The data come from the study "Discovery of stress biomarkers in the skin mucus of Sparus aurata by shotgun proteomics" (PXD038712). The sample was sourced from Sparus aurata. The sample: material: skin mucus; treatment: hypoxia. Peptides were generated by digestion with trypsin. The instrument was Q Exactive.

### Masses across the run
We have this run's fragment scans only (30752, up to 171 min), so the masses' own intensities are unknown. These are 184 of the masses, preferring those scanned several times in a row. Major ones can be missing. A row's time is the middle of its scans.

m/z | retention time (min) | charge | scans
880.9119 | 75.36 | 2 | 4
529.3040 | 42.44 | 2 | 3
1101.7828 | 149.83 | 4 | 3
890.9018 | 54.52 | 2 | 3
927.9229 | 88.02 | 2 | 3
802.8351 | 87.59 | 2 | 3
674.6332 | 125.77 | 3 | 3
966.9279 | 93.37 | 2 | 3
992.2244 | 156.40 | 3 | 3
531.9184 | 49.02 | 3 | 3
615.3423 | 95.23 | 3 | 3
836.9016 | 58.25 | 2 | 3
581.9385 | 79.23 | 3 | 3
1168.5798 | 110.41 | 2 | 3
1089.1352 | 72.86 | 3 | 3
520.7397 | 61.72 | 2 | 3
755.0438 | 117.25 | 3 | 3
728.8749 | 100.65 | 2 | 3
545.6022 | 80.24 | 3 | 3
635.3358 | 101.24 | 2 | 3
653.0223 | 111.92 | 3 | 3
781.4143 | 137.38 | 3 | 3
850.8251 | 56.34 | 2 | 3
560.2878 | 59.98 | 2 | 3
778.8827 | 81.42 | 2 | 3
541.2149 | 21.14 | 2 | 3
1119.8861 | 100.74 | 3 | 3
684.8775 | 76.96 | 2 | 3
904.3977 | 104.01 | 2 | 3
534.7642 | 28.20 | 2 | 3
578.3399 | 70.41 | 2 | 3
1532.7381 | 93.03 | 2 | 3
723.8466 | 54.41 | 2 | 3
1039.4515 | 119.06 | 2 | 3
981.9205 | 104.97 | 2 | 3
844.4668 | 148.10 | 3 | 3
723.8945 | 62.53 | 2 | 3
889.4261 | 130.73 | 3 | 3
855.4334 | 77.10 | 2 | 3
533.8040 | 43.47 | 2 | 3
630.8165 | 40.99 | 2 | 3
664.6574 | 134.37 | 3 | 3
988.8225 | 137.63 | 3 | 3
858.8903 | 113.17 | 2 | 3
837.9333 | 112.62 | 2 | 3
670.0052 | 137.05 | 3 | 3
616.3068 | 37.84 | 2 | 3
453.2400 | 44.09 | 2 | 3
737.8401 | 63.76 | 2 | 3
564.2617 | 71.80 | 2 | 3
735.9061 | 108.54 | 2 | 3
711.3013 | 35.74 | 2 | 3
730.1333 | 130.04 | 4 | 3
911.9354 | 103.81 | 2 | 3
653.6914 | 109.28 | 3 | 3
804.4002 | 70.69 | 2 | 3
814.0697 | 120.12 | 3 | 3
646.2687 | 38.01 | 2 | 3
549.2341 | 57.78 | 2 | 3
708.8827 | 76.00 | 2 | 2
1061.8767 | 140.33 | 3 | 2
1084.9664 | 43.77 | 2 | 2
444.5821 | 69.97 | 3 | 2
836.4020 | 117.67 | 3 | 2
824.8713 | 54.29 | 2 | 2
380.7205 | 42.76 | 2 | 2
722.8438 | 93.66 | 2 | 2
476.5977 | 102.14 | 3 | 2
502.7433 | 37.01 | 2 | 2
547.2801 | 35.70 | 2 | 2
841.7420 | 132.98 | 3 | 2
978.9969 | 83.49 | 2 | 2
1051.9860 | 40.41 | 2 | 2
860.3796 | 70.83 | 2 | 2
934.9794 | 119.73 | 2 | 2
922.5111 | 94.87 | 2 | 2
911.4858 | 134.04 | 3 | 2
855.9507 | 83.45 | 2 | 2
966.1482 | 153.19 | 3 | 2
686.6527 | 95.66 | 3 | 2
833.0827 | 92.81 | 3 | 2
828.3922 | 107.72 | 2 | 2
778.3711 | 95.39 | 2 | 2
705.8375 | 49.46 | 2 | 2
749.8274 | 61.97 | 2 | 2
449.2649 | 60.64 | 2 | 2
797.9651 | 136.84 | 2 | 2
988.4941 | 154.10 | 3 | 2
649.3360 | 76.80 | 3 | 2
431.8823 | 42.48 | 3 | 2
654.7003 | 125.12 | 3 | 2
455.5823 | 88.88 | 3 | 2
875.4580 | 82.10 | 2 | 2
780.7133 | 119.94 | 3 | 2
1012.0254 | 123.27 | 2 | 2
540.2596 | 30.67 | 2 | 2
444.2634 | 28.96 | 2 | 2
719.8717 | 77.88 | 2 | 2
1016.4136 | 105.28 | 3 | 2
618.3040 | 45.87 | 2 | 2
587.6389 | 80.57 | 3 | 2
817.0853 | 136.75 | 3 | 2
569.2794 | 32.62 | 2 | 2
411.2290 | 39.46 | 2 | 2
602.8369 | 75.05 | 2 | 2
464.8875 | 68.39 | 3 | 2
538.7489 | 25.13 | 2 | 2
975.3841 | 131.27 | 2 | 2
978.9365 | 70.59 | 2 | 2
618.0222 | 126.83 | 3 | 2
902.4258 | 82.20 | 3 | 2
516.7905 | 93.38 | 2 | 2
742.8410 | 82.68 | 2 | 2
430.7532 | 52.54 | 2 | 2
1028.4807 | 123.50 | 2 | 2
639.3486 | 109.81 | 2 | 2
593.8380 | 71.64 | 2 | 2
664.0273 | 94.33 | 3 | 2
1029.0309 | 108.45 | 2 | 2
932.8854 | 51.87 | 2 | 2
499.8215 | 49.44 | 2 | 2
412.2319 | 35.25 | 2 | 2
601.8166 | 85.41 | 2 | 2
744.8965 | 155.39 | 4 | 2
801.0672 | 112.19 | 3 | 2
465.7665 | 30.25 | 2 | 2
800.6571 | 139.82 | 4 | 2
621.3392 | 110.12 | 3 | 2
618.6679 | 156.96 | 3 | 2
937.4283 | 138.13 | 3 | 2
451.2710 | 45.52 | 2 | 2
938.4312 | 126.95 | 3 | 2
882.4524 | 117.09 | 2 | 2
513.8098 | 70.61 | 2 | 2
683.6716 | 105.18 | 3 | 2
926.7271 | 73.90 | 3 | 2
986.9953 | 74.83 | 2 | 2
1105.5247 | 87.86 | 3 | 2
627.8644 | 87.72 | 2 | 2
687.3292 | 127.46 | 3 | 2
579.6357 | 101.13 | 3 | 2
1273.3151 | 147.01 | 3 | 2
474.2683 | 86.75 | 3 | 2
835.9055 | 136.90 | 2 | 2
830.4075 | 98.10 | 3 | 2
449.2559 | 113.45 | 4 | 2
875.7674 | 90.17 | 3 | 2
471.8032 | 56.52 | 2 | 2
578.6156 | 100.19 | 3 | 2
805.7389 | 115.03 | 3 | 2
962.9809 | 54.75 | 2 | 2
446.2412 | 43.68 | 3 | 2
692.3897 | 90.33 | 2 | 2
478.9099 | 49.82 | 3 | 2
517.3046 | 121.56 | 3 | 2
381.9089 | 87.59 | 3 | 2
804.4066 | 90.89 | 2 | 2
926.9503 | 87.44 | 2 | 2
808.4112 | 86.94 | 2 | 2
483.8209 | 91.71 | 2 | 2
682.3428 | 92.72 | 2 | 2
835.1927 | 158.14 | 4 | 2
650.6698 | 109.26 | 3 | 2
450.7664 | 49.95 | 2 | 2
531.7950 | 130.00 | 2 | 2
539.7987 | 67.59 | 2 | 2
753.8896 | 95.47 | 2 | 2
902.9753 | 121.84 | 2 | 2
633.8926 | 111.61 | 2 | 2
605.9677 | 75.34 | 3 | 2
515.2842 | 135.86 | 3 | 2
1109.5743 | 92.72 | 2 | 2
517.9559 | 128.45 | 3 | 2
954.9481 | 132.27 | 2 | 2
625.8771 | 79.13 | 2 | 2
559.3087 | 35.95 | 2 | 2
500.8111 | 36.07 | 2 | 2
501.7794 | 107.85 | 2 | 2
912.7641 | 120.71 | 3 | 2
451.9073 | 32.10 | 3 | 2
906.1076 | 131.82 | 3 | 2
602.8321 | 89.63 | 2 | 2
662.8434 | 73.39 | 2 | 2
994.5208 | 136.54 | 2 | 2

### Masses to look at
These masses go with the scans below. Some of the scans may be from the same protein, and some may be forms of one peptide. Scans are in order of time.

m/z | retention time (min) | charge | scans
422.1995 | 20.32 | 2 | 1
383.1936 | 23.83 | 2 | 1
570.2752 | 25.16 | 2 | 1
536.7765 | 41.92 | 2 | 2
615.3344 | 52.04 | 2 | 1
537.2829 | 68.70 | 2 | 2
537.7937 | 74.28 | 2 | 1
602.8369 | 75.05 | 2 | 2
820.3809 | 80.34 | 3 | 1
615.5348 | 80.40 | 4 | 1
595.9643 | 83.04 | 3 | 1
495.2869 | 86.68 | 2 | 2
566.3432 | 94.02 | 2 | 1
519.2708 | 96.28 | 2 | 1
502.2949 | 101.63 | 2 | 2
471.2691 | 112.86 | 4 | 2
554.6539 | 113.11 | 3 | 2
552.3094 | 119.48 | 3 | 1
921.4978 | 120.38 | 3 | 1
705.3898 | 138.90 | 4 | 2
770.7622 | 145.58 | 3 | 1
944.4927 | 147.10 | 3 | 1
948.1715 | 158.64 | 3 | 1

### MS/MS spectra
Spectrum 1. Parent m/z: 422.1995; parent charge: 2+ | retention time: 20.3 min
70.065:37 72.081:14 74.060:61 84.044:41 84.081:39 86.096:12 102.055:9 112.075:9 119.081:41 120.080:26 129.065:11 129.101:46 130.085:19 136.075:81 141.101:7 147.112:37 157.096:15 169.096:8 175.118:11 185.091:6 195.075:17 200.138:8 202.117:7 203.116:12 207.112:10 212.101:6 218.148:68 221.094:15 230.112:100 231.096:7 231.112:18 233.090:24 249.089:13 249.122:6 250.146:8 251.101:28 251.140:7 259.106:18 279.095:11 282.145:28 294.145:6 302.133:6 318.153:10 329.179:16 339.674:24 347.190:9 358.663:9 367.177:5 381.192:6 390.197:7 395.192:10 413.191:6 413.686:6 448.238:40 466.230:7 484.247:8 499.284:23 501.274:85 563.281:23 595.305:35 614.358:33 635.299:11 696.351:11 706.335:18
Interpretation: M[+15.9949]TFTEAK 99%
Source protein: Desmoplakin b (LOC115591463, A0A671W225)
Fragment assignments: {"74.06": "T immonium", "84.04": "E-H2O immonium", "84.08": "K-NH3 immonium", "102.06": "E immonium", "120.08": "F immonium", "129.10": "y1-H2O", "130.09": "y1-NH3", "147.11": "y1", "185.09": "b2-CH4SO", "200.14": "y2-H2O", "218.15": "y2", "221.09": "a2", "249.09": "b2", "302.13": "internal-TEA", "329.18": "y3-H2O", "339.67": "y6-H2O^2", "347.19": "y3", "390.20": "precursor-CH4SO^2", "413.19": "precursor-H2O^2", "413.69": "precursor-NH3^2", "448.24": "y4", "595.31": "y5", "696.35": "y6"}

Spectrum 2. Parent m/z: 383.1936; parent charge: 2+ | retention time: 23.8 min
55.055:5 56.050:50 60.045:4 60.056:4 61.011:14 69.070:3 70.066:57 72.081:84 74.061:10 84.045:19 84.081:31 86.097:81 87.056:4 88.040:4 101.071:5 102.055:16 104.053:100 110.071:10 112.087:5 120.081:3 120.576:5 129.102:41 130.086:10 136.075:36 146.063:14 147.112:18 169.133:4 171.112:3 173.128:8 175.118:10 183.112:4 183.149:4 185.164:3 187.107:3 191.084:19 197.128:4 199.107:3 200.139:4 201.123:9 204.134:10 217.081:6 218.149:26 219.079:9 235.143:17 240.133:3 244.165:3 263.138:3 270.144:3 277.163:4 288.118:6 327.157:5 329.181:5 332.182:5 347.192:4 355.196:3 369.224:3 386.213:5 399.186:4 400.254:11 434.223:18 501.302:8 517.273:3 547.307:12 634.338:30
Interpretation: MSLSEAK 98%
Source protein: Desmoplakin b (LOC115591463, A0A671W225)
Fragment assignments: {"60.05": "S immonium", "84.05": "E-H2O immonium", "84.08": "K-NH3 immonium", "86.10": "L/I immonium", "102.06": "E immonium", "104.05": "M immonium", "129.10": "y1-H2O", "130.09": "y1-NH3", "147.11": "y1", "191.08": "a2", "200.14": "y2-H2O", "201.12": "y2-NH3", "218.15": "y2", "219.08": "b2", "288.12": "internal-SEA", "329.18": "y3-H2O", "347.19": "y3", "434.22": "y4", "547.31": "y5", "634.34": "y6"}

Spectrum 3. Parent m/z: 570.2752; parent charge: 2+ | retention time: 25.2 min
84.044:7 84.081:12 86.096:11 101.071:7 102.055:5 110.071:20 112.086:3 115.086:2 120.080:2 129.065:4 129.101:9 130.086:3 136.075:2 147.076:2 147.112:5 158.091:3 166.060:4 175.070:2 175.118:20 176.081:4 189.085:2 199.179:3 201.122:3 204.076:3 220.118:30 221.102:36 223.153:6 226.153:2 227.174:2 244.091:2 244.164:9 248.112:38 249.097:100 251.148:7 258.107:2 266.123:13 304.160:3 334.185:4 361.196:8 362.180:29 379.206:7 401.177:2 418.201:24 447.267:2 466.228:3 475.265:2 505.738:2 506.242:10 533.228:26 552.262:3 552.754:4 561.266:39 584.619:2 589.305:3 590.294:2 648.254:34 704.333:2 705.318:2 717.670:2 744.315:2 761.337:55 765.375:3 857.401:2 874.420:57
Interpretation: QHLLDDNER 99%
Source protein: Desmoplakin b (LOC115591463, A0A671W225)
Fragment assignments: {"84.04": "E-H2O immonium", "86.10": "L/I immonium", "101.07": "a1", "102.06": "E immonium", "110.07": "H immonium", "112.09": "R-NH3 immonium", "158.09": "y1-NH3", "175.12": "y1", "199.18": "internal-LL-CO", "223.15": "internal-HL-CO", "227.17": "internal-LL", "244.09": "internal-NE", "248.11": "b2-H2O", "249.10": "b2-NH3", "251.15": "internal-HL", "266.12": "b2", "304.16": "y2", "361.20": "b3-H2O", "362.18": "b3-NH3", "379.21": "b3", "401.18": "y3-NH3", "418.20": "y3", "475.27": "b4-NH3", "506.24": "y8^2", "533.23": "y4", "561.27": "precursor-H2O^2", "589.31": "b5-H2O", "590.29": "b5-NH3", "648.25": "y5", "704.33": "b6-H2O", "705.32": "b6-NH3", "744.32": "y6-NH3", "761.34": "y6", "857.40": "y7-NH3", "874.42": "y7"}

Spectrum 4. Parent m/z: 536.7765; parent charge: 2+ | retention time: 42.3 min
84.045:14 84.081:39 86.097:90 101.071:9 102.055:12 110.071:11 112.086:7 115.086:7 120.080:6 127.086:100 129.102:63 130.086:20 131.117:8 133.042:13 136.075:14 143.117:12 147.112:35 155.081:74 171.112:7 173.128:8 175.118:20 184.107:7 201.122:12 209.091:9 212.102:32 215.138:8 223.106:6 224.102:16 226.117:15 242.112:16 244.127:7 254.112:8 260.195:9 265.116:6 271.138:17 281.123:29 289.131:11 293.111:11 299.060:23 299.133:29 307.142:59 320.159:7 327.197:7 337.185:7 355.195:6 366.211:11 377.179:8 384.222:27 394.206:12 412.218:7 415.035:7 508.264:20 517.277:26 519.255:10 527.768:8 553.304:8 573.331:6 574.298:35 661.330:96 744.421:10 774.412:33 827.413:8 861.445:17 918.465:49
Interpretation: GPGSISGPLC[+57.0215]K 99%
Source protein: Desmoplakin b (LOC115591463, A0A671W225)
Fragment assignments: {"84.08": "K-NH3 immonium", "86.10": "L/I immonium", "127.09": "a2", "129.10": "y1-H2O", "130.09": "y1-NH3", "133.04": "C(cam) immonium", "147.11": "y1", "155.08": "b2", "173.13": "internal-SI-CO", "184.11": "a3", "201.12": "internal-SI", "212.10": "b3", "224.10": "internal-PGS-H2O", "242.11": "internal-PGS", "271.14": "a4", "281.12": "b4-H2O", "289.13": "y2-H2O", "299.13": "b4", "307.14": "y2", "355.20": "internal-PGSI", "384.22": "a5", "394.21": "b5-H2O", "412.22": "b5", "508.26": "y10^2", "517.28": "y4", "527.77": "precursor-H2O^2", "574.30": "y5", "661.33": "y6", "774.41": "y7", "861.45": "y8", "918.47": "y9"}

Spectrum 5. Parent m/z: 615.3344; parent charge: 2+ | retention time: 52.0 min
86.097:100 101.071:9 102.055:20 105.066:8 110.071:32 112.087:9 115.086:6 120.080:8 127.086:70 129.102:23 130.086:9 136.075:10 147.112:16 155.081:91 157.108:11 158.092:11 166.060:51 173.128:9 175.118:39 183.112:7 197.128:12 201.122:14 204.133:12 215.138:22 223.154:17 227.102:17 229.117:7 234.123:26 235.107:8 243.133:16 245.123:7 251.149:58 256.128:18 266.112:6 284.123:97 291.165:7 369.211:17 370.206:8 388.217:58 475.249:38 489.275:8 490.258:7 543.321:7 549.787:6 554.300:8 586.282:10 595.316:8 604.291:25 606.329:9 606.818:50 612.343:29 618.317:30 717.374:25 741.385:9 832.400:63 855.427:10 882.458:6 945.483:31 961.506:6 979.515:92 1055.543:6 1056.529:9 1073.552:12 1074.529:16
Interpretation: RNLLDENLSR 99%
Source protein: Desmoplakin b (LOC115591463, A0A671W225)
Fragment assignments: {"86.10": "L/I immonium", "102.06": "E immonium", "112.09": "R-NH3 immonium", "157.11": "y1-H2O", "158.09": "y1-NH3", "175.12": "y1", "245.12": "y2-NH3", "489.28": "y4", "595.32": "b5-NH3", "606.33": "precursor-H2O^2", "606.82": "precursor-NH3^2", "612.34": "b5", "618.32": "y5", "741.39": "b6", "855.43": "b7", "1055.54": "b9", "1056.53": "y9-NH3", "1073.55": "y9"}
Apparently also in the isolation window: GPEIDIESPSGK (2+), giving y1 147.11, b2 155.08, y2 204.13, b3 284.12, y3 291.17, y4 388.22, y5 475.25, y6 604.29, y7 717.37, y8 832.40, y9 945.48, y10 1074.53

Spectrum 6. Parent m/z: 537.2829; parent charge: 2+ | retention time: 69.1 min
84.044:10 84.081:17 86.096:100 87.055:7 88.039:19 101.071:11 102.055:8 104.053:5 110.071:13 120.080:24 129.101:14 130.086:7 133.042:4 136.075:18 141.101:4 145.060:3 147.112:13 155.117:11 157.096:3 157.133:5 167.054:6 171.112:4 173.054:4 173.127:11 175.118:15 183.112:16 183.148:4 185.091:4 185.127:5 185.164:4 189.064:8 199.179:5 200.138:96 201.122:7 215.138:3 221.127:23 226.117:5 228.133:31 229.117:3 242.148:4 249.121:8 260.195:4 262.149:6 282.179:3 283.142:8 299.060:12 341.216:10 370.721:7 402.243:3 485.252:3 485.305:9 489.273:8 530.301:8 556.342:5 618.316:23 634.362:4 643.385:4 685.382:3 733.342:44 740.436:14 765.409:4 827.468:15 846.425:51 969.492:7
Against scan 5, the neutral mass is about 156.10 Da lighter. Recurring here: that scan's y1, y4 and y5.
Interpretation: NLLDENLSR 99%
Source protein: Desmoplakin b (LOC115591463, A0A671W225)
Fragment assignments: {"84.04": "E-H2O immonium", "86.10": "L/I immonium", "87.06": "a1", "88.04": "D immonium", "102.06": "E immonium", "173.13": "internal-LS-CO", "175.12": "y1", "183.11": "internal-LS-H2O", "200.14": "a2", "201.12": "internal-LS", "228.13": "b2", "229.12": "internal-LD", "262.15": "y2", "341.22": "b3", "489.27": "y4", "618.32": "y5", "733.34": "y6", "846.43": "y7"}

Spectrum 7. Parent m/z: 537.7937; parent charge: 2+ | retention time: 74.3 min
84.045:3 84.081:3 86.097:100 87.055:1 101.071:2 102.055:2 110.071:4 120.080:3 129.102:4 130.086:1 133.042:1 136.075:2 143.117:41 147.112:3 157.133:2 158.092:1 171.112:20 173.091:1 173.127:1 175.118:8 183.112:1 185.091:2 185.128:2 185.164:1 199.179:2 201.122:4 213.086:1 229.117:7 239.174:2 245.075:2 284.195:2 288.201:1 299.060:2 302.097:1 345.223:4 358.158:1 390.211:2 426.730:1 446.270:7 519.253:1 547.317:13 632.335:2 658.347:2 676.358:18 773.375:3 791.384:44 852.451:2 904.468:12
Interpretation: GLIDETTGLR 99%
Source protein: Desmoplakin b (LOC115591463, A0A671W225)
Fragment assignments: {"84.05": "E-H2O immonium", "86.10": "L/I immonium", "102.06": "E immonium", "143.12": "a2", "158.09": "y1-NH3", "171.11": "b2", "175.12": "y1", "201.12": "internal-ID-CO", "229.12": "internal-ID", "245.08": "internal-DE", "284.20": "b3", "288.20": "y2", "345.22": "y3", "358.16": "internal-IDE", "446.27": "y4", "547.32": "y5", "658.35": "y6-H2O", "676.36": "y6", "773.38": "y7-H2O", "791.38": "y7", "904.47": "y8"}

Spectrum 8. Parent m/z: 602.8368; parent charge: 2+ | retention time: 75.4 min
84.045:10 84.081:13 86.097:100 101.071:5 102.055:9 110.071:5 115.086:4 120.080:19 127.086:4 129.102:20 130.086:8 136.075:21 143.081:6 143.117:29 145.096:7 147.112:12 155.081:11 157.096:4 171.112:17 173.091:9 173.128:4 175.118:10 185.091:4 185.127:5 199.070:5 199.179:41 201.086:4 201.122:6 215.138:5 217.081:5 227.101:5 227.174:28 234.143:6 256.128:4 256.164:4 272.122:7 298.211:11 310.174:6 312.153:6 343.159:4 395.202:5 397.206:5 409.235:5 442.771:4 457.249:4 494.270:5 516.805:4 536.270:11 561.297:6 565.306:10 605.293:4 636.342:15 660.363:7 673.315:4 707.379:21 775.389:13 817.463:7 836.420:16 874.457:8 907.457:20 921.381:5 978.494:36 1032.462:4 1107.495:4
Interpretation: LLAAEAAAVGYR 99%
Source protein: Desmoplakin b (LOC115591463, A0A671W225)
Fragment assignments: {"84.05": "E-H2O immonium", "86.10": "L/I immonium", "102.06": "E immonium", "115.09": "internal-AA-CO", "129.10": "internal-VG-CO", "136.08": "Y immonium", "143.08": "internal-AA", "143.12": "internal-AV-CO", "157.10": "internal-VG", "171.11": "internal-AV", "173.09": "internal-AE-CO", "175.12": "y1", "185.13": "internal-LA", "199.18": "a2", "201.09": "internal-AE", "227.17": "b2", "256.16": "internal-LAA", "272.12": "internal-AAE", "298.21": "b3", "343.16": "internal-AAEA", "395.20": "y3", "494.27": "y4", "565.31": "y5", "636.34": "y6", "707.38": "y7", "836.42": "y8", "907.46": "y9", "978.49": "y10"}

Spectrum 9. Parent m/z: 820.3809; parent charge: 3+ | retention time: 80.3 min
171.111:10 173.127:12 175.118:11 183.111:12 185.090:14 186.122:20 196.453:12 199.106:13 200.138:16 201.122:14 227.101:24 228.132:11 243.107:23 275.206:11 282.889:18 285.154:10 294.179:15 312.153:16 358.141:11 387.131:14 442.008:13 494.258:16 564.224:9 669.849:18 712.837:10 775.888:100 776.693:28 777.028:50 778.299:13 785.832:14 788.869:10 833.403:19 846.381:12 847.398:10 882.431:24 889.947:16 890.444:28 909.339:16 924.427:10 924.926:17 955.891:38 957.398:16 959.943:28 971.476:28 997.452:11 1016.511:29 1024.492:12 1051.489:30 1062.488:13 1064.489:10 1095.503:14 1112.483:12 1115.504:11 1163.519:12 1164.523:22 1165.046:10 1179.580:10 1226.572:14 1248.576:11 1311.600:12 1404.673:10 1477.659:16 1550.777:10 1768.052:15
Interpretation: MPEC[+57.0215]YLDPDTERDASYGALKK 90%
Source protein: Desmoplakin b (LOC115591463, A0A671W225)
Fragment assignments: {"275.21": "y2", "358.14": "b3", "387.13": "internal-PEC[+57.0215]", "669.85": "y12^2", "775.89": "y14^2", "776.69": "y20^3", "777.03": "y20^3 isotope", "778.30": "internal-PEC[+57.0215]YLD", "833.40": "y15^2", "889.95": "y16^2", "890.44": "y16^2 isotope", "909.34": "b7", "971.48": "y17^2", "1051.49": "y18^2", "1164.52": "y20^2", "1550.78": "y14"}

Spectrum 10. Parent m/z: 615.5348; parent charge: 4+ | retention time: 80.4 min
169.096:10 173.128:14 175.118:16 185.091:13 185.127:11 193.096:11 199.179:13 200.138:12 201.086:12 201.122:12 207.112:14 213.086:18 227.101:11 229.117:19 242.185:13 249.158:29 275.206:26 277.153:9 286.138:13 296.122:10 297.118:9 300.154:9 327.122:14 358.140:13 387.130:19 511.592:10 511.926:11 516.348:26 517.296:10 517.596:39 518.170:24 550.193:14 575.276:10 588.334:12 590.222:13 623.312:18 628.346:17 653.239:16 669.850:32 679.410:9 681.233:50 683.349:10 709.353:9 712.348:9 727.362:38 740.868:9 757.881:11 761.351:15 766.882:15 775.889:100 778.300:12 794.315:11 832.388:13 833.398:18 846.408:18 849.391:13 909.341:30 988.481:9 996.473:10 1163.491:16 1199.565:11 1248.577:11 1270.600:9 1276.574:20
The same neutral mass as scan 9, in a different charge state and at about the same time. Recurring here: that scan's b3, b7, y2, y12^2, y14^2 and y15^2.
Interpretation: MPEC[+57.0215]YLDPDTERDASYGALKK 98%
Source protein: Desmoplakin b (LOC115591463, A0A671W225)
Fragment assignments: {"185.09": "internal-DP-CO", "185.13": "internal-AL", "201.12": "internal-LD-CO", "213.09": "internal-DP", "227.10": "internal-PE", "229.12": "internal-LD", "242.19": "internal-LK", "249.16": "internal-YL-CO", "275.21": "y2", "277.15": "internal-YL", "358.14": "b3", "387.13": "internal-PEC[+57.0215]", "516.35": "y5", "517.60": "y14^3", "518.17": "b4", "550.19": "internal-PEC[+57.0215]Y", "653.24": "a5", "669.85": "y12^2", "679.41": "y6", "681.23": "b5", "727.36": "y13^2", "766.88": "y14-H2O^2", "775.89": "y14^2", "778.30": "internal-PEC[+57.0215]YLD", "794.32": "b6", "833.40": "y15^2", "909.34": "b7"}

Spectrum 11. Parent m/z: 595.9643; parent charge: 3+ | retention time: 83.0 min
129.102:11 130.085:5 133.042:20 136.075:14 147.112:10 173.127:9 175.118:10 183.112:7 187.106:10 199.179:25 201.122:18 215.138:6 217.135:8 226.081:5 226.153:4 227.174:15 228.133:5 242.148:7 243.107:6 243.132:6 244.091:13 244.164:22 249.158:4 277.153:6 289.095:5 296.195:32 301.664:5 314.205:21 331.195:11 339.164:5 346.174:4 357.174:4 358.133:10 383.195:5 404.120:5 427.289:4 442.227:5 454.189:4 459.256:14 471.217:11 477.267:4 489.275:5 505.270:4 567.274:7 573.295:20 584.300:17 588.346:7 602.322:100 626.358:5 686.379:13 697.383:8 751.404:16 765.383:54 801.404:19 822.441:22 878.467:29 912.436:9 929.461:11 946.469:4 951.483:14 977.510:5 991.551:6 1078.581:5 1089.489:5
Interpretation: LLDQNLC[+57.0215]QDLNQSPK 99%
Source protein: Desmoplakin b (LOC115591463, A0A671W225)
Fragment assignments: {"129.10": "y1-H2O", "130.09": "y1-NH3", "133.04": "C(cam) immonium", "147.11": "y1", "199.18": "a2", "226.15": "y2-H2O", "227.17": "b2", "244.16": "y2", "314.21": "a3", "331.20": "y3", "357.17": "internal-LDQ", "358.13": "internal-DQN", "404.12": "internal-C[+57.0215]QD", "442.23": "y4-NH3", "459.26": "y4", "471.22": "internal-LDQN", "567.27": "b5-NH3", "573.30": "y5", "584.30": "b5", "686.38": "y6", "697.38": "b6", "801.40": "y7", "912.44": "y8-NH3", "929.46": "y8", "1089.49": "y9"}
Apparently also in the isolation window: LSLLYPATTGR (2+), giving y1 175.12, b2 201.12, b4 427.29, y5 505.27, y6 602.32, y7 765.38, y8 878.47, y9 991.55, y10 1078.58

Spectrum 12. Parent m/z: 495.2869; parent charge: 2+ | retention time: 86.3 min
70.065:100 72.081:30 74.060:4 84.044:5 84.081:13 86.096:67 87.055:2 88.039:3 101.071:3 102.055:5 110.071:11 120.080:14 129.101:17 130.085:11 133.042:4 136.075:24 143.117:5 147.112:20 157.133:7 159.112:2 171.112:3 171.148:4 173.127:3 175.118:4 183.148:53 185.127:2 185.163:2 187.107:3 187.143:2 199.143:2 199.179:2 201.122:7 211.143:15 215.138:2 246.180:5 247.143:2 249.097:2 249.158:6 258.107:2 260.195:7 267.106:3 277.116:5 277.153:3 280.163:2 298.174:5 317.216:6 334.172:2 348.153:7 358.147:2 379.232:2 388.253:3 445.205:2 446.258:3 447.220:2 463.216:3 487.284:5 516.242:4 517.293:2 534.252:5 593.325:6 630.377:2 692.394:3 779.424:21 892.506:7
Interpretation: PLSVFEAVK 99%
Source protein: Desmoplakin b (LOC115591463, A0A671W225)
Fragment assignments: {"70.07": "P immonium", "72.08": "V immonium", "84.04": "E-H2O immonium", "84.08": "K-NH3 immonium", "86.10": "L/I immonium", "102.06": "E immonium", "120.08": "F immonium", "129.10": "y1-H2O", "130.09": "y1-NH3", "143.12": "internal-AV-CO", "147.11": "y1", "159.11": "internal-SV-CO", "171.11": "internal-AV", "173.13": "internal-LS-CO", "183.15": "a2", "187.11": "internal-SV", "201.12": "internal-LS", "211.14": "b2", "246.18": "y2", "247.14": "internal-VF", "277.12": "internal-FE", "280.16": "b3-H2O", "298.17": "b3", "317.22": "y3", "334.17": "internal-SVF", "348.15": "internal-FEA", "379.23": "b4-H2O", "446.26": "y4", "447.22": "internal-VFEA", "463.22": "internal-SVFE", "593.33": "y5", "692.39": "y6", "779.42": "y7", "892.51": "y8"}

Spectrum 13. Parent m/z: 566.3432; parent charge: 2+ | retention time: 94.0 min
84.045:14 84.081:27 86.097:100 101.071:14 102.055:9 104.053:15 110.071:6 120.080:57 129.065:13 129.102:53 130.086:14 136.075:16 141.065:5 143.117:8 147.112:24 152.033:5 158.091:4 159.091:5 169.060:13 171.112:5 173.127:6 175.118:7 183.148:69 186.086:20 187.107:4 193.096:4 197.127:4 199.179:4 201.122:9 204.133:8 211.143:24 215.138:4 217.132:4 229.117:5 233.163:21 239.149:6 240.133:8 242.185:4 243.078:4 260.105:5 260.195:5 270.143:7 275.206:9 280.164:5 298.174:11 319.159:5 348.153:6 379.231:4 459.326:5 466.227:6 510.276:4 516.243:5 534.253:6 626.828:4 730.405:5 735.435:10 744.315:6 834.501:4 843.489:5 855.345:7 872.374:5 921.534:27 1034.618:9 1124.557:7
Interpretation: PLSVFEALKK 50%; alternatively PLSVFEAIKK 50%
These differ only by I and L, which have the same mass.
Source protein: Desmoplakin b (LOC115591463, A0A671W225)
Fragment assignments (first sequence): {"84.05": "E-H2O immonium", "84.08": "K-NH3 immonium", "86.10": "L/I immonium", "102.06": "E immonium", "120.08": "F immonium", "129.10": "y1-H2O", "130.09": "y1-NH3", "147.11": "y1", "173.13": "internal-LS-CO", "183.15": "a2", "187.11": "internal-SV", "201.12": "internal-LS", "211.14": "b2", "242.19": "internal-LK", "275.21": "y2", "280.16": "b3-H2O", "298.17": "b3", "348.15": "internal-FEA", "379.23": "b4-H2O", "459.33": "y4", "735.44": "y6", "834.50": "y7", "921.53": "y8", "1034.62": "y9"}

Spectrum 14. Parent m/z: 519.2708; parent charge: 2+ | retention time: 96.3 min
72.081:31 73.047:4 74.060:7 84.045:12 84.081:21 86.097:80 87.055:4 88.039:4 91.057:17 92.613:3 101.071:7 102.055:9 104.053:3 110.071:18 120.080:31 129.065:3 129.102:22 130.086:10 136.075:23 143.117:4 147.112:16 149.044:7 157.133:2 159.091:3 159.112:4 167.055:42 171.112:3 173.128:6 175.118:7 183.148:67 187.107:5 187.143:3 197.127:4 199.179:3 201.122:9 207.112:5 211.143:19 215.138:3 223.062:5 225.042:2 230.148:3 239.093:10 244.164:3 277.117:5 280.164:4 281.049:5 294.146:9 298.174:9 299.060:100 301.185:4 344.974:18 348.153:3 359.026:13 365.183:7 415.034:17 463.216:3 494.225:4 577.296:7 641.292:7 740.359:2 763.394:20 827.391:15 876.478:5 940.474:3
Interpretation: PLSVFEAM[+15.9949]K 99%
Source protein: Desmoplakin b (LOC115591463, A0A671W225)
Fragment assignments: {"72.08": "V immonium", "84.05": "E-H2O immonium", "84.08": "K-NH3 immonium", "86.10": "L/I immonium", "102.06": "E immonium", "104.05": "M immonium", "120.08": "F immonium", "129.10": "y1-H2O", "130.09": "y1-NH3", "147.11": "y1", "159.11": "internal-SV-CO", "173.13": "internal-LS-CO", "183.15": "a2", "187.11": "internal-SV", "201.12": "internal-LS", "211.14": "b2", "230.15": "y2-CH4SO", "277.12": "y2-NH3", "280.16": "b3-H2O", "294.15": "y2", "298.17": "b3", "301.19": "y3-CH4SO", "348.15": "y3-NH3", "365.18": "y3", "463.22": "internal-SVFE", "494.23": "y4", "577.30": "y5-CH4SO", "641.29": "y5", "740.36": "y6", "763.39": "y7-CH4SO", "827.39": "y7", "876.48": "y8-CH4SO", "940.47": "y8"}

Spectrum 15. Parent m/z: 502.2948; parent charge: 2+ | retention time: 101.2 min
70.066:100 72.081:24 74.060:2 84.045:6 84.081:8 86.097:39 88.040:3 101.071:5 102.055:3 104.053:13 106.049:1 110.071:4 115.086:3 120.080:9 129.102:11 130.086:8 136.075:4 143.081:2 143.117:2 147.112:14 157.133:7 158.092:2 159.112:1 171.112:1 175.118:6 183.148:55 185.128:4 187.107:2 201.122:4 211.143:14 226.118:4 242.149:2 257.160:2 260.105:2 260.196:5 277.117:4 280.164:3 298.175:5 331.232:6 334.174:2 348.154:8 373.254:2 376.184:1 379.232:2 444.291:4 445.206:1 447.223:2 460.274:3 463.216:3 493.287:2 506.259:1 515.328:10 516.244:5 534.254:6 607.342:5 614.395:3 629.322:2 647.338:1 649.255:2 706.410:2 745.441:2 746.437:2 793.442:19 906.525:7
Interpretation: PLSVFEALK 50%; alternatively PLSVFEAIK 50%
These differ only by I and L, which have the same mass.
Source protein: Desmoplakin b (LOC115591463, A0A671W225)
Fragment assignments (first sequence): {"70.07": "P immonium", "72.08": "V immonium", "84.05": "E-H2O immonium", "84.08": "K-NH3 immonium", "86.10": "L/I immonium", "102.06": "E immonium", "120.08": "F immonium", "129.10": "y1-H2O", "130.09": "y1-NH3", "147.11": "y1", "157.13": "internal-AL-CO", "159.11": "internal-SV-CO", "183.15": "a2", "185.13": "internal-AL", "187.11": "internal-SV", "201.12": "internal-LS", "211.14": "b2", "260.20": "y2", "277.12": "internal-FE", "280.16": "b3-H2O", "298.18": "b3", "331.23": "y3", "334.17": "internal-SVF", "348.15": "internal-FEA", "376.18": "internal-VFE", "379.23": "b4-H2O", "447.22": "internal-VFEA", "460.27": "y4", "463.22": "internal-SVFE", "493.29": "precursor-H2O^2", "607.34": "y5", "706.41": "y6", "793.44": "y7", "906.53": "y8"}

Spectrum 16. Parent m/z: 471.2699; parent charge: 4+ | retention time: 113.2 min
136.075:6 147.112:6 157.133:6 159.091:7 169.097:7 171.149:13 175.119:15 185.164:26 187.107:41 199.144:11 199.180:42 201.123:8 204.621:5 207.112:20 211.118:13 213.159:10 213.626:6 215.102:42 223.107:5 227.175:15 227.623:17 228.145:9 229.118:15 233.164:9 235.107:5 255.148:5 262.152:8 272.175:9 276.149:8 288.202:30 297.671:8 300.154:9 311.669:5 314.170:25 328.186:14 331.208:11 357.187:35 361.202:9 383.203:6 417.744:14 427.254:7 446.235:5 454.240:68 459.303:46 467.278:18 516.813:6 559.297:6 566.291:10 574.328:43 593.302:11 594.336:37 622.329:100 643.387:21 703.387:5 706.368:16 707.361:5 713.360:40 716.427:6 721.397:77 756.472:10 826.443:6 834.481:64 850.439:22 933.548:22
Interpretation: AREPPALDVVIFDGVRK 99%
Source protein: Desmoplakin b (LOC115591463, A0A671W225)
Fragment assignments: {"147.11": "y1", "169.10": "internal-PA", "171.15": "internal-VV-CO", "185.16": "internal-VI-CO", "187.11": "internal-DV-CO", "199.14": "internal-VV", "201.12": "internal-LD-CO", "211.12": "b2-NH3", "213.16": "internal-VI", "215.10": "internal-DV", "227.62": "b4^2", "228.15": "b2", "229.12": "internal-LD", "276.15": "b5^2", "300.15": "internal-ALD", "311.67": "b6^2", "314.17": "internal-DVV", "328.19": "internal-LDV", "357.19": "b3", "361.20": "y6^2", "383.20": "internal-REP", "417.74": "y7^2", "427.25": "internal-LDVV", "454.24": "b4", "459.30": "y4", "467.28": "y8^2", "516.81": "y9^2", "574.33": "y5", "594.34": "a6", "622.33": "b6", "703.39": "y6-H2O", "721.40": "y6", "834.48": "y7", "850.44": "b8", "933.55": "y8"}

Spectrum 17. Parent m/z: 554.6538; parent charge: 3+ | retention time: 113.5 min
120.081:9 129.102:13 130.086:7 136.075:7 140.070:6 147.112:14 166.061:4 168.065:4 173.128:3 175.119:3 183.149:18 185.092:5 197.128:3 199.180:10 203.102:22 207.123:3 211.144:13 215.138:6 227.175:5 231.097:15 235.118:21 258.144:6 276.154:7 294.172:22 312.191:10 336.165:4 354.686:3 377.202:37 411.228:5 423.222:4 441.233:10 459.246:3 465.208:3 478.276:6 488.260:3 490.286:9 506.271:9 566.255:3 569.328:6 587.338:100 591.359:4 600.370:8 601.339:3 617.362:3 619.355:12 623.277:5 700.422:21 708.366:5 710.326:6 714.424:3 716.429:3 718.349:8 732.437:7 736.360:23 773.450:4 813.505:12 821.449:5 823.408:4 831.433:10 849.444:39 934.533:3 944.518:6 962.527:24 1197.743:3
Interpretation: TEPHTGLLLLPITEK 99%
Source protein: Desmoplakin b (LOC115591463, A0A671W225)
Fragment assignments: {"129.10": "y1-H2O", "130.09": "y1-NH3", "147.11": "y1", "183.15": "internal-LP-CO", "197.13": "internal-IT-H2O", "199.18": "internal-LL-CO", "203.10": "a2", "207.12": "internal-PH-CO", "211.14": "internal-LP", "215.14": "internal-IT", "227.18": "internal-LL", "231.10": "b2", "235.12": "internal-PH", "258.14": "y2-H2O", "276.15": "y2", "294.17": "y5^2", "312.19": "internal-PIT", "336.17": "internal-PHT", "377.20": "y3", "441.23": "internal-PITE", "465.21": "b4", "490.29": "y4", "506.27": "internal-PHTGL", "566.26": "b5", "569.33": "y5-H2O", "587.34": "y5", "619.36": "internal-PHTGLL", "623.28": "b6", "700.42": "y6", "708.37": "a7", "716.43": "y13^2", "718.35": "b7-H2O", "736.36": "b7", "813.51": "y7", "821.45": "a8", "831.43": "b8-H2O", "849.44": "b8", "934.53": "a9", "944.52": "b9-H2O", "962.53": "b9", "1197.74": "y11"}

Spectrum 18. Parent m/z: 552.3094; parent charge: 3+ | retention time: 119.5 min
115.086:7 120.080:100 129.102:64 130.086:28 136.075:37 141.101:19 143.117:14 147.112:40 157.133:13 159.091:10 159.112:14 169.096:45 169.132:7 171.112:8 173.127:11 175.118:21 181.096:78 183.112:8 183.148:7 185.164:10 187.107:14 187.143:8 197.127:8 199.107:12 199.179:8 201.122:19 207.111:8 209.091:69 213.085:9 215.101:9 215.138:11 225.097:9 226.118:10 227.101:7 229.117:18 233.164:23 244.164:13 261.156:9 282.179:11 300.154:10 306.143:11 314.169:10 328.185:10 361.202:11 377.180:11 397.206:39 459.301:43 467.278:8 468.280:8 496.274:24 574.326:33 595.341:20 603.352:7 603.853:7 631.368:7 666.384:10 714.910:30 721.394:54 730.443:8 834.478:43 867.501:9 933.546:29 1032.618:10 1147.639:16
Relative to scan 16, the neutral mass is about 227.14 Da lighter. Recurring here: that scan's y1, y4, y5, y6, y6^2, y7, y8 and y8^2. Shifted by that mass: scan 16's b4 to 227.10 (b2 here).
Interpretation: EPPALDVVIFDGVRK 99%
Source protein: Desmoplakin b (LOC115591463, A0A671W225)
Fragment assignments: {"120.08": "F immonium", "129.10": "y1-H2O", "130.09": "y1-NH3", "141.10": "internal-PA-CO", "147.11": "y1", "169.10": "internal-PA", "187.11": "internal-DV-CO", "199.11": "a2", "201.12": "internal-LD-CO", "209.09": "b2-H2O", "215.10": "internal-DV", "227.10": "b2", "229.12": "internal-LD", "233.16": "internal-IF-CO", "261.16": "internal-IF", "282.18": "internal-PAL", "300.15": "internal-ALD", "306.14": "b3-H2O", "314.17": "internal-DVV", "328.19": "internal-LDV", "361.20": "y6^2", "377.18": "b4-H2O", "397.21": "internal-PALD", "459.30": "y4", "467.28": "y8^2", "496.27": "internal-PALDV", "574.33": "y5", "595.34": "internal-PALDVV", "666.38": "y12^2", "714.91": "y13^2", "721.39": "y6", "834.48": "y7", "933.55": "y8", "1032.62": "y9", "1147.64": "y10"}

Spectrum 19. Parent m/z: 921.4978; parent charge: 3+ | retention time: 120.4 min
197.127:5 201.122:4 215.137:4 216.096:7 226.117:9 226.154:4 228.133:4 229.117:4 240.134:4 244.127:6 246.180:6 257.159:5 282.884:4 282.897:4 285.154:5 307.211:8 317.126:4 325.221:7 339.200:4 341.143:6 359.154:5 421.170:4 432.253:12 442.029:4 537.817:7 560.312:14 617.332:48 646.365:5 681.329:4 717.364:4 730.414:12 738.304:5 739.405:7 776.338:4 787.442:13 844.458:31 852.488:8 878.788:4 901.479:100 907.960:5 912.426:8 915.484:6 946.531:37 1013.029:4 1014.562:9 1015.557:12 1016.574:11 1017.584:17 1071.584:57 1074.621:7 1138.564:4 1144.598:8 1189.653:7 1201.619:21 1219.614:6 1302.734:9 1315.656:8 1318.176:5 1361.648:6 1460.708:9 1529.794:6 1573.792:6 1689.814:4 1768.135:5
Interpretation: KPVSAQQLYEC[+57.0215]GVLDKPTFNQLVK 90%
Source protein: Desmoplakin b (LOC115591463, A0A671W225)
Fragment assignments: {"226.15": "b2", "246.18": "y2", "307.21": "b3-H2O", "317.13": "internal-C[+57.0215]GV", "325.22": "b3", "537.82": "y9^2", "681.33": "b12^2", "739.41": "b7", "852.49": "b8", "878.79": "y23^3", "915.48": "precursor-H2O^3", "946.53": "y8", "1015.56": "b9", "1074.62": "y9", "1138.56": "b20^2", "1144.60": "b10", "1189.65": "y10", "1219.61": "y21^2", "1302.73": "y11", "1361.65": "b12", "1460.71": "b13", "1573.79": "b14"}

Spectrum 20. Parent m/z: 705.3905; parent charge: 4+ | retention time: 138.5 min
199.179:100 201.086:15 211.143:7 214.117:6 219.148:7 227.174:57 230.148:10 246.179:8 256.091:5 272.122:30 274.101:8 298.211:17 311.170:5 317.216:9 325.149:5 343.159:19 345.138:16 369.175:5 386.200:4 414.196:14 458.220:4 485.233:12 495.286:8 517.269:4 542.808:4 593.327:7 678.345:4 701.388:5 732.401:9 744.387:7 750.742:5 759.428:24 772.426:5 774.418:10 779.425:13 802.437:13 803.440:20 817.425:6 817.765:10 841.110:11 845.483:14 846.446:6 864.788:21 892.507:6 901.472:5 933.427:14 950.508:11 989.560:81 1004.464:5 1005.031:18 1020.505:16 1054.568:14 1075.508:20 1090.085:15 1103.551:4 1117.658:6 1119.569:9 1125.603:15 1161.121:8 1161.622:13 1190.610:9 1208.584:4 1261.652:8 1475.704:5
Against scan 12, this peptide measures about 1828.97 Da heavier. Shared peaks include scan 12's y2, y3, y5, y7 and y8.
Interpretation: LLAAEAAAVGYRDPTTTKPLSVFEAVK 99%
Source protein: Desmoplakin b (LOC115591463, A0A671W225)
Fragment assignments: {"199.18": "a2", "201.09": "internal-AE", "211.14": "internal-PL", "214.12": "internal-AAA", "227.17": "b2", "230.15": "internal-TK", "246.18": "y2", "272.12": "internal-AAE", "298.21": "b3", "317.22": "y3", "343.16": "internal-AAEA", "495.29": "y9^2", "593.33": "y5", "750.74": "y21^3", "759.43": "y14^2", "774.42": "y22^3", "779.43": "y7", "817.43": "y23^3", "817.77": "y23^3 isotope", "841.11": "y24^3", "864.79": "y25^3", "892.51": "y8", "989.56": "y9", "1005.03": "y18^2", "1054.57": "y19^2", "1090.09": "y20^2", "1117.66": "y10", "1125.60": "y21^2", "1161.12": "y22^2", "1161.62": "y22^2 isotope"}

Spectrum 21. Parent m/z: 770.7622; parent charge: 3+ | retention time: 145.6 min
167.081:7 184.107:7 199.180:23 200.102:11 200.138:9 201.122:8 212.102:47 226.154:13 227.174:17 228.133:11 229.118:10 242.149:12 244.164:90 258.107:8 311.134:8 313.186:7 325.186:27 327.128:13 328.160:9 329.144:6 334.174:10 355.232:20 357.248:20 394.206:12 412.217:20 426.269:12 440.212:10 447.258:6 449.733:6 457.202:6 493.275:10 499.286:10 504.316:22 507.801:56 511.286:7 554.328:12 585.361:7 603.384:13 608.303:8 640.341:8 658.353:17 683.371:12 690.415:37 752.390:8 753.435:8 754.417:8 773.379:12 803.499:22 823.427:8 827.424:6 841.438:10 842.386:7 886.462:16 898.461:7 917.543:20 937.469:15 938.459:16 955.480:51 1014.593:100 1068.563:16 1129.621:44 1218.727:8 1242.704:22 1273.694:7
Interpretation: LLQAQESAGGILDPNLSVFLPK 99%
Source protein: Desmoplakin b (LOC115591463, A0A671W225)
Fragment assignments: {"184.11": "internal-PN-CO", "199.18": "a2", "200.10": "internal-QA", "200.14": "internal-NL-CO", "201.12": "internal-LS", "212.10": "internal-PN", "226.15": "y2-H2O", "227.17": "b2", "228.13": "internal-NL", "229.12": "internal-LD", "242.15": "internal-LQ", "244.16": "y2", "258.11": "internal-QE", "311.13": "internal-AQE-H2O", "313.19": "internal-LQA", "325.19": "internal-PNL", "327.13": "internal-DPN", "328.16": "internal-QAQ", "329.14": "internal-AQE", "334.17": "internal-SVF", "355.23": "b3", "357.25": "y3", "412.22": "internal-PNLS", "426.27": "b4", "440.21": "internal-LDPN", "447.26": "internal-LSVF", "457.20": "internal-QAQE", "499.29": "y9-NH3^2", "504.32": "y4", "507.80": "y9^2", "511.29": "internal-PNLSV", "554.33": "b5", "603.38": "y5", "658.35": "internal-PNLSVF", "683.37": "b6", "690.42": "y6", "752.39": "b7-H2O", "803.50": "y7", "823.43": "b8-H2O", "841.44": "b8", "898.46": "b9", "917.54": "y8", "937.47": "b10-H2O", "938.46": "b10-NH3", "955.48": "b10", "1014.59": "y9", "1068.56": "b11", "1129.62": "y10", "1242.70": "y11"}

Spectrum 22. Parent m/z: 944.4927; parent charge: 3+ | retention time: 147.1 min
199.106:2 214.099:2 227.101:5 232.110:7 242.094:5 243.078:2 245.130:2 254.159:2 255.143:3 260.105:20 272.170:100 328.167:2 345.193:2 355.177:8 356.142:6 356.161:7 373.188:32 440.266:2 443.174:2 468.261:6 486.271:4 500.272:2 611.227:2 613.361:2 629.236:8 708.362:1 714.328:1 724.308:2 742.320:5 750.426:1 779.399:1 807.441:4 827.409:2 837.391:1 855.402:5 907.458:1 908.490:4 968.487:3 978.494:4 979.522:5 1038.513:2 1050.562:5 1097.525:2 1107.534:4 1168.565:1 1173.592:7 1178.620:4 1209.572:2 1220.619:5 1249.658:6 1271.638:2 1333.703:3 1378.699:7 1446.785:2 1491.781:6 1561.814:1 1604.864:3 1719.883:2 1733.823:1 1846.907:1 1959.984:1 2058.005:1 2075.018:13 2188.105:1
Interpretation: QMLLPEESADLLLEAQAATGHIIDPR 99%
Source protein: Desmoplakin b (LOC115591463, A0A671W225)
Fragment assignments: {"199.11": "internal-PE-CO", "227.10": "internal-PE", "232.11": "a2", "242.09": "b2-H2O", "243.08": "b2-NH3", "245.13": "internal-ML", "254.16": "y2-H2O", "255.14": "y2-NH3", "260.11": "b2", "272.17": "y2", "345.19": "a3", "355.18": "b3-H2O", "356.14": "internal-PEE", "356.16": "b3-NH3", "373.19": "b3", "443.17": "internal-PEES", "468.26": "b4-H2O", "486.27": "b4", "613.36": "y5", "629.24": "internal-PEESAD", "750.43": "y6", "807.44": "y7", "908.49": "y8", "979.52": "y9", "1050.56": "y10", "1173.59": "y22^2", "1178.62": "y11", "1209.57": "b11-H2O", "1249.66": "y12", "1271.64": "b24-H2O^2", "1378.70": "y13", "1491.78": "y14", "1604.86": "y15"}

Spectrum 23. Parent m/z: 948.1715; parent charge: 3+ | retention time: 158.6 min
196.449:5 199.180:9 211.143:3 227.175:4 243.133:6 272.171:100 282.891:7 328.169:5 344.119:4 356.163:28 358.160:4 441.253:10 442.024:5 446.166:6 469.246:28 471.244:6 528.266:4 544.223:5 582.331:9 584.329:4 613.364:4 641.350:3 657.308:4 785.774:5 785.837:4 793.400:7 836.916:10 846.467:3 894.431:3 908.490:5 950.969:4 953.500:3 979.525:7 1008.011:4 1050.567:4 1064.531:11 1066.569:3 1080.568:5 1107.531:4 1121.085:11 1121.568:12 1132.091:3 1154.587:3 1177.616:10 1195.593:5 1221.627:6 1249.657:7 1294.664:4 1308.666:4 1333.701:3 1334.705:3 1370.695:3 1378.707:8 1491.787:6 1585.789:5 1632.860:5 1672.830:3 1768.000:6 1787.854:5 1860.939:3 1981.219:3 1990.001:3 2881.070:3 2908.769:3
Interpretation: [-17.0265]-QMLLLEDIADLLLEAQAATGHIIDPR 99%
Source protein: Desmoplakin b (LOC115591463, A0A671W225)
Fragment assignments: {"199.18": "internal-LL-CO", "227.18": "internal-LL", "243.13": "internal-LE", "272.17": "y2", "328.17": "a3", "356.16": "b3", "358.16": "internal-LED", "441.25": "a4", "469.25": "b4", "471.24": "internal-LLED", "582.33": "b5", "613.36": "y5", "908.49": "y8", "979.53": "y9", "1050.57": "y10", "1066.57": "y20^2", "1107.53": "b10-H2O", "1249.66": "y12", "1333.70": "b12-H2O", "1334.71": "b25^2", "1378.71": "y13", "1491.79": "y14"}

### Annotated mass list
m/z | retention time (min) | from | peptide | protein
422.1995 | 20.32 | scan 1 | M[+15.9949]TFTEAK | Desmoplakin b (A0A671W225)
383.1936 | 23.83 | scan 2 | MSLSEAK | Desmoplakin b (A0A671W225)
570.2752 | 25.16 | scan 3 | QHLLDDNER | Desmoplakin b (A0A671W225)
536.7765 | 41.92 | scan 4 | GPGSISGPLC[+57.0215]K | Desmoplakin b (A0A671W225)
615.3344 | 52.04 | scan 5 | RNLLDENLSR | Desmoplakin b (A0A671W225)
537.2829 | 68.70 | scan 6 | NLLDENLSR | Desmoplakin b (A0A671W225)
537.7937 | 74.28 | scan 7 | GLIDETTGLR | Desmoplakin b (A0A671W225)
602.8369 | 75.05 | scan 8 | LLAAEAAAVGYR | Desmoplakin b (A0A671W225)
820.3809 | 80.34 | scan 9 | MPEC[+57.0215]YLDPDTERDASYGALKK | Desmoplakin b (A0A671W225)
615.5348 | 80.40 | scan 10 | MPEC[+57.0215]YLDPDTERDASYGALKK | Desmoplakin b (A0A671W225)
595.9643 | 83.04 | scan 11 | LLDQNLC[+57.0215]QDLNQSPK | Desmoplakin b (A0A671W225)
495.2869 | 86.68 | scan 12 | PLSVFEAVK | Desmoplakin b (A0A671W225)
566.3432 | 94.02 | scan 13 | PLSVFEALKK (I or L uncertain) | Desmoplakin b (A0A671W225)
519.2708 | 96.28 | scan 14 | PLSVFEAM[+15.9949]K | Desmoplakin b (A0A671W225)
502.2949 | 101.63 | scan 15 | PLSVFEALK (I or L uncertain) | Desmoplakin b (A0A671W225)
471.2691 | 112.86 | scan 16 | AREPPALDVVIFDGVRK | Desmoplakin b (A0A671W225)
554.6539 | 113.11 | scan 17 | TEPHTGLLLLPITEK | Desmoplakin b (A0A671W225)
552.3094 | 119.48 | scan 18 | EPPALDVVIFDGVRK | Desmoplakin b (A0A671W225)
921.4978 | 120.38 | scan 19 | KPVSAQQLYEC[+57.0215]GVLDKPTFNQLVK | Desmoplakin b (A0A671W225)
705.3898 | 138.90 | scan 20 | LLAAEAAAVGYRDPTTTKPLSVFEAVK | Desmoplakin b (A0A671W225)
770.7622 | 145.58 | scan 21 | LLQAQESAGGILDPNLSVFLPK | Desmoplakin b (A0A671W225)
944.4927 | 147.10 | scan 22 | QMLLPEESADLLLEAQAATGHIIDPR | Desmoplakin b (A0A671W225)
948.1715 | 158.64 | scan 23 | [-17.0265]-QMLLLEDIADLLLEAQAATGHIIDPR | Desmoplakin b (A0A671W225)

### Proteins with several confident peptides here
- Scans 1, 2, 3, 4, 5, 6, 7, 8, 9, 10, 11, 12, 13, 14, 15, 16, 17, 18, 19, 20, 21, 22 and 23: 22 peptides of Desmoplakin b (LOC115591463, A0A671W225). These scans cover residues 1347-1355, 1437-1453, 1508-1525, 1762-1768, 1770-1795, 1837-1856, 1886-1900, 2013-2038, 2080-2088, 2127-2136, 2165-2179, 2305-2331, 2343-2364, 2384-2404 and 2435-2458 of its 4676 residues.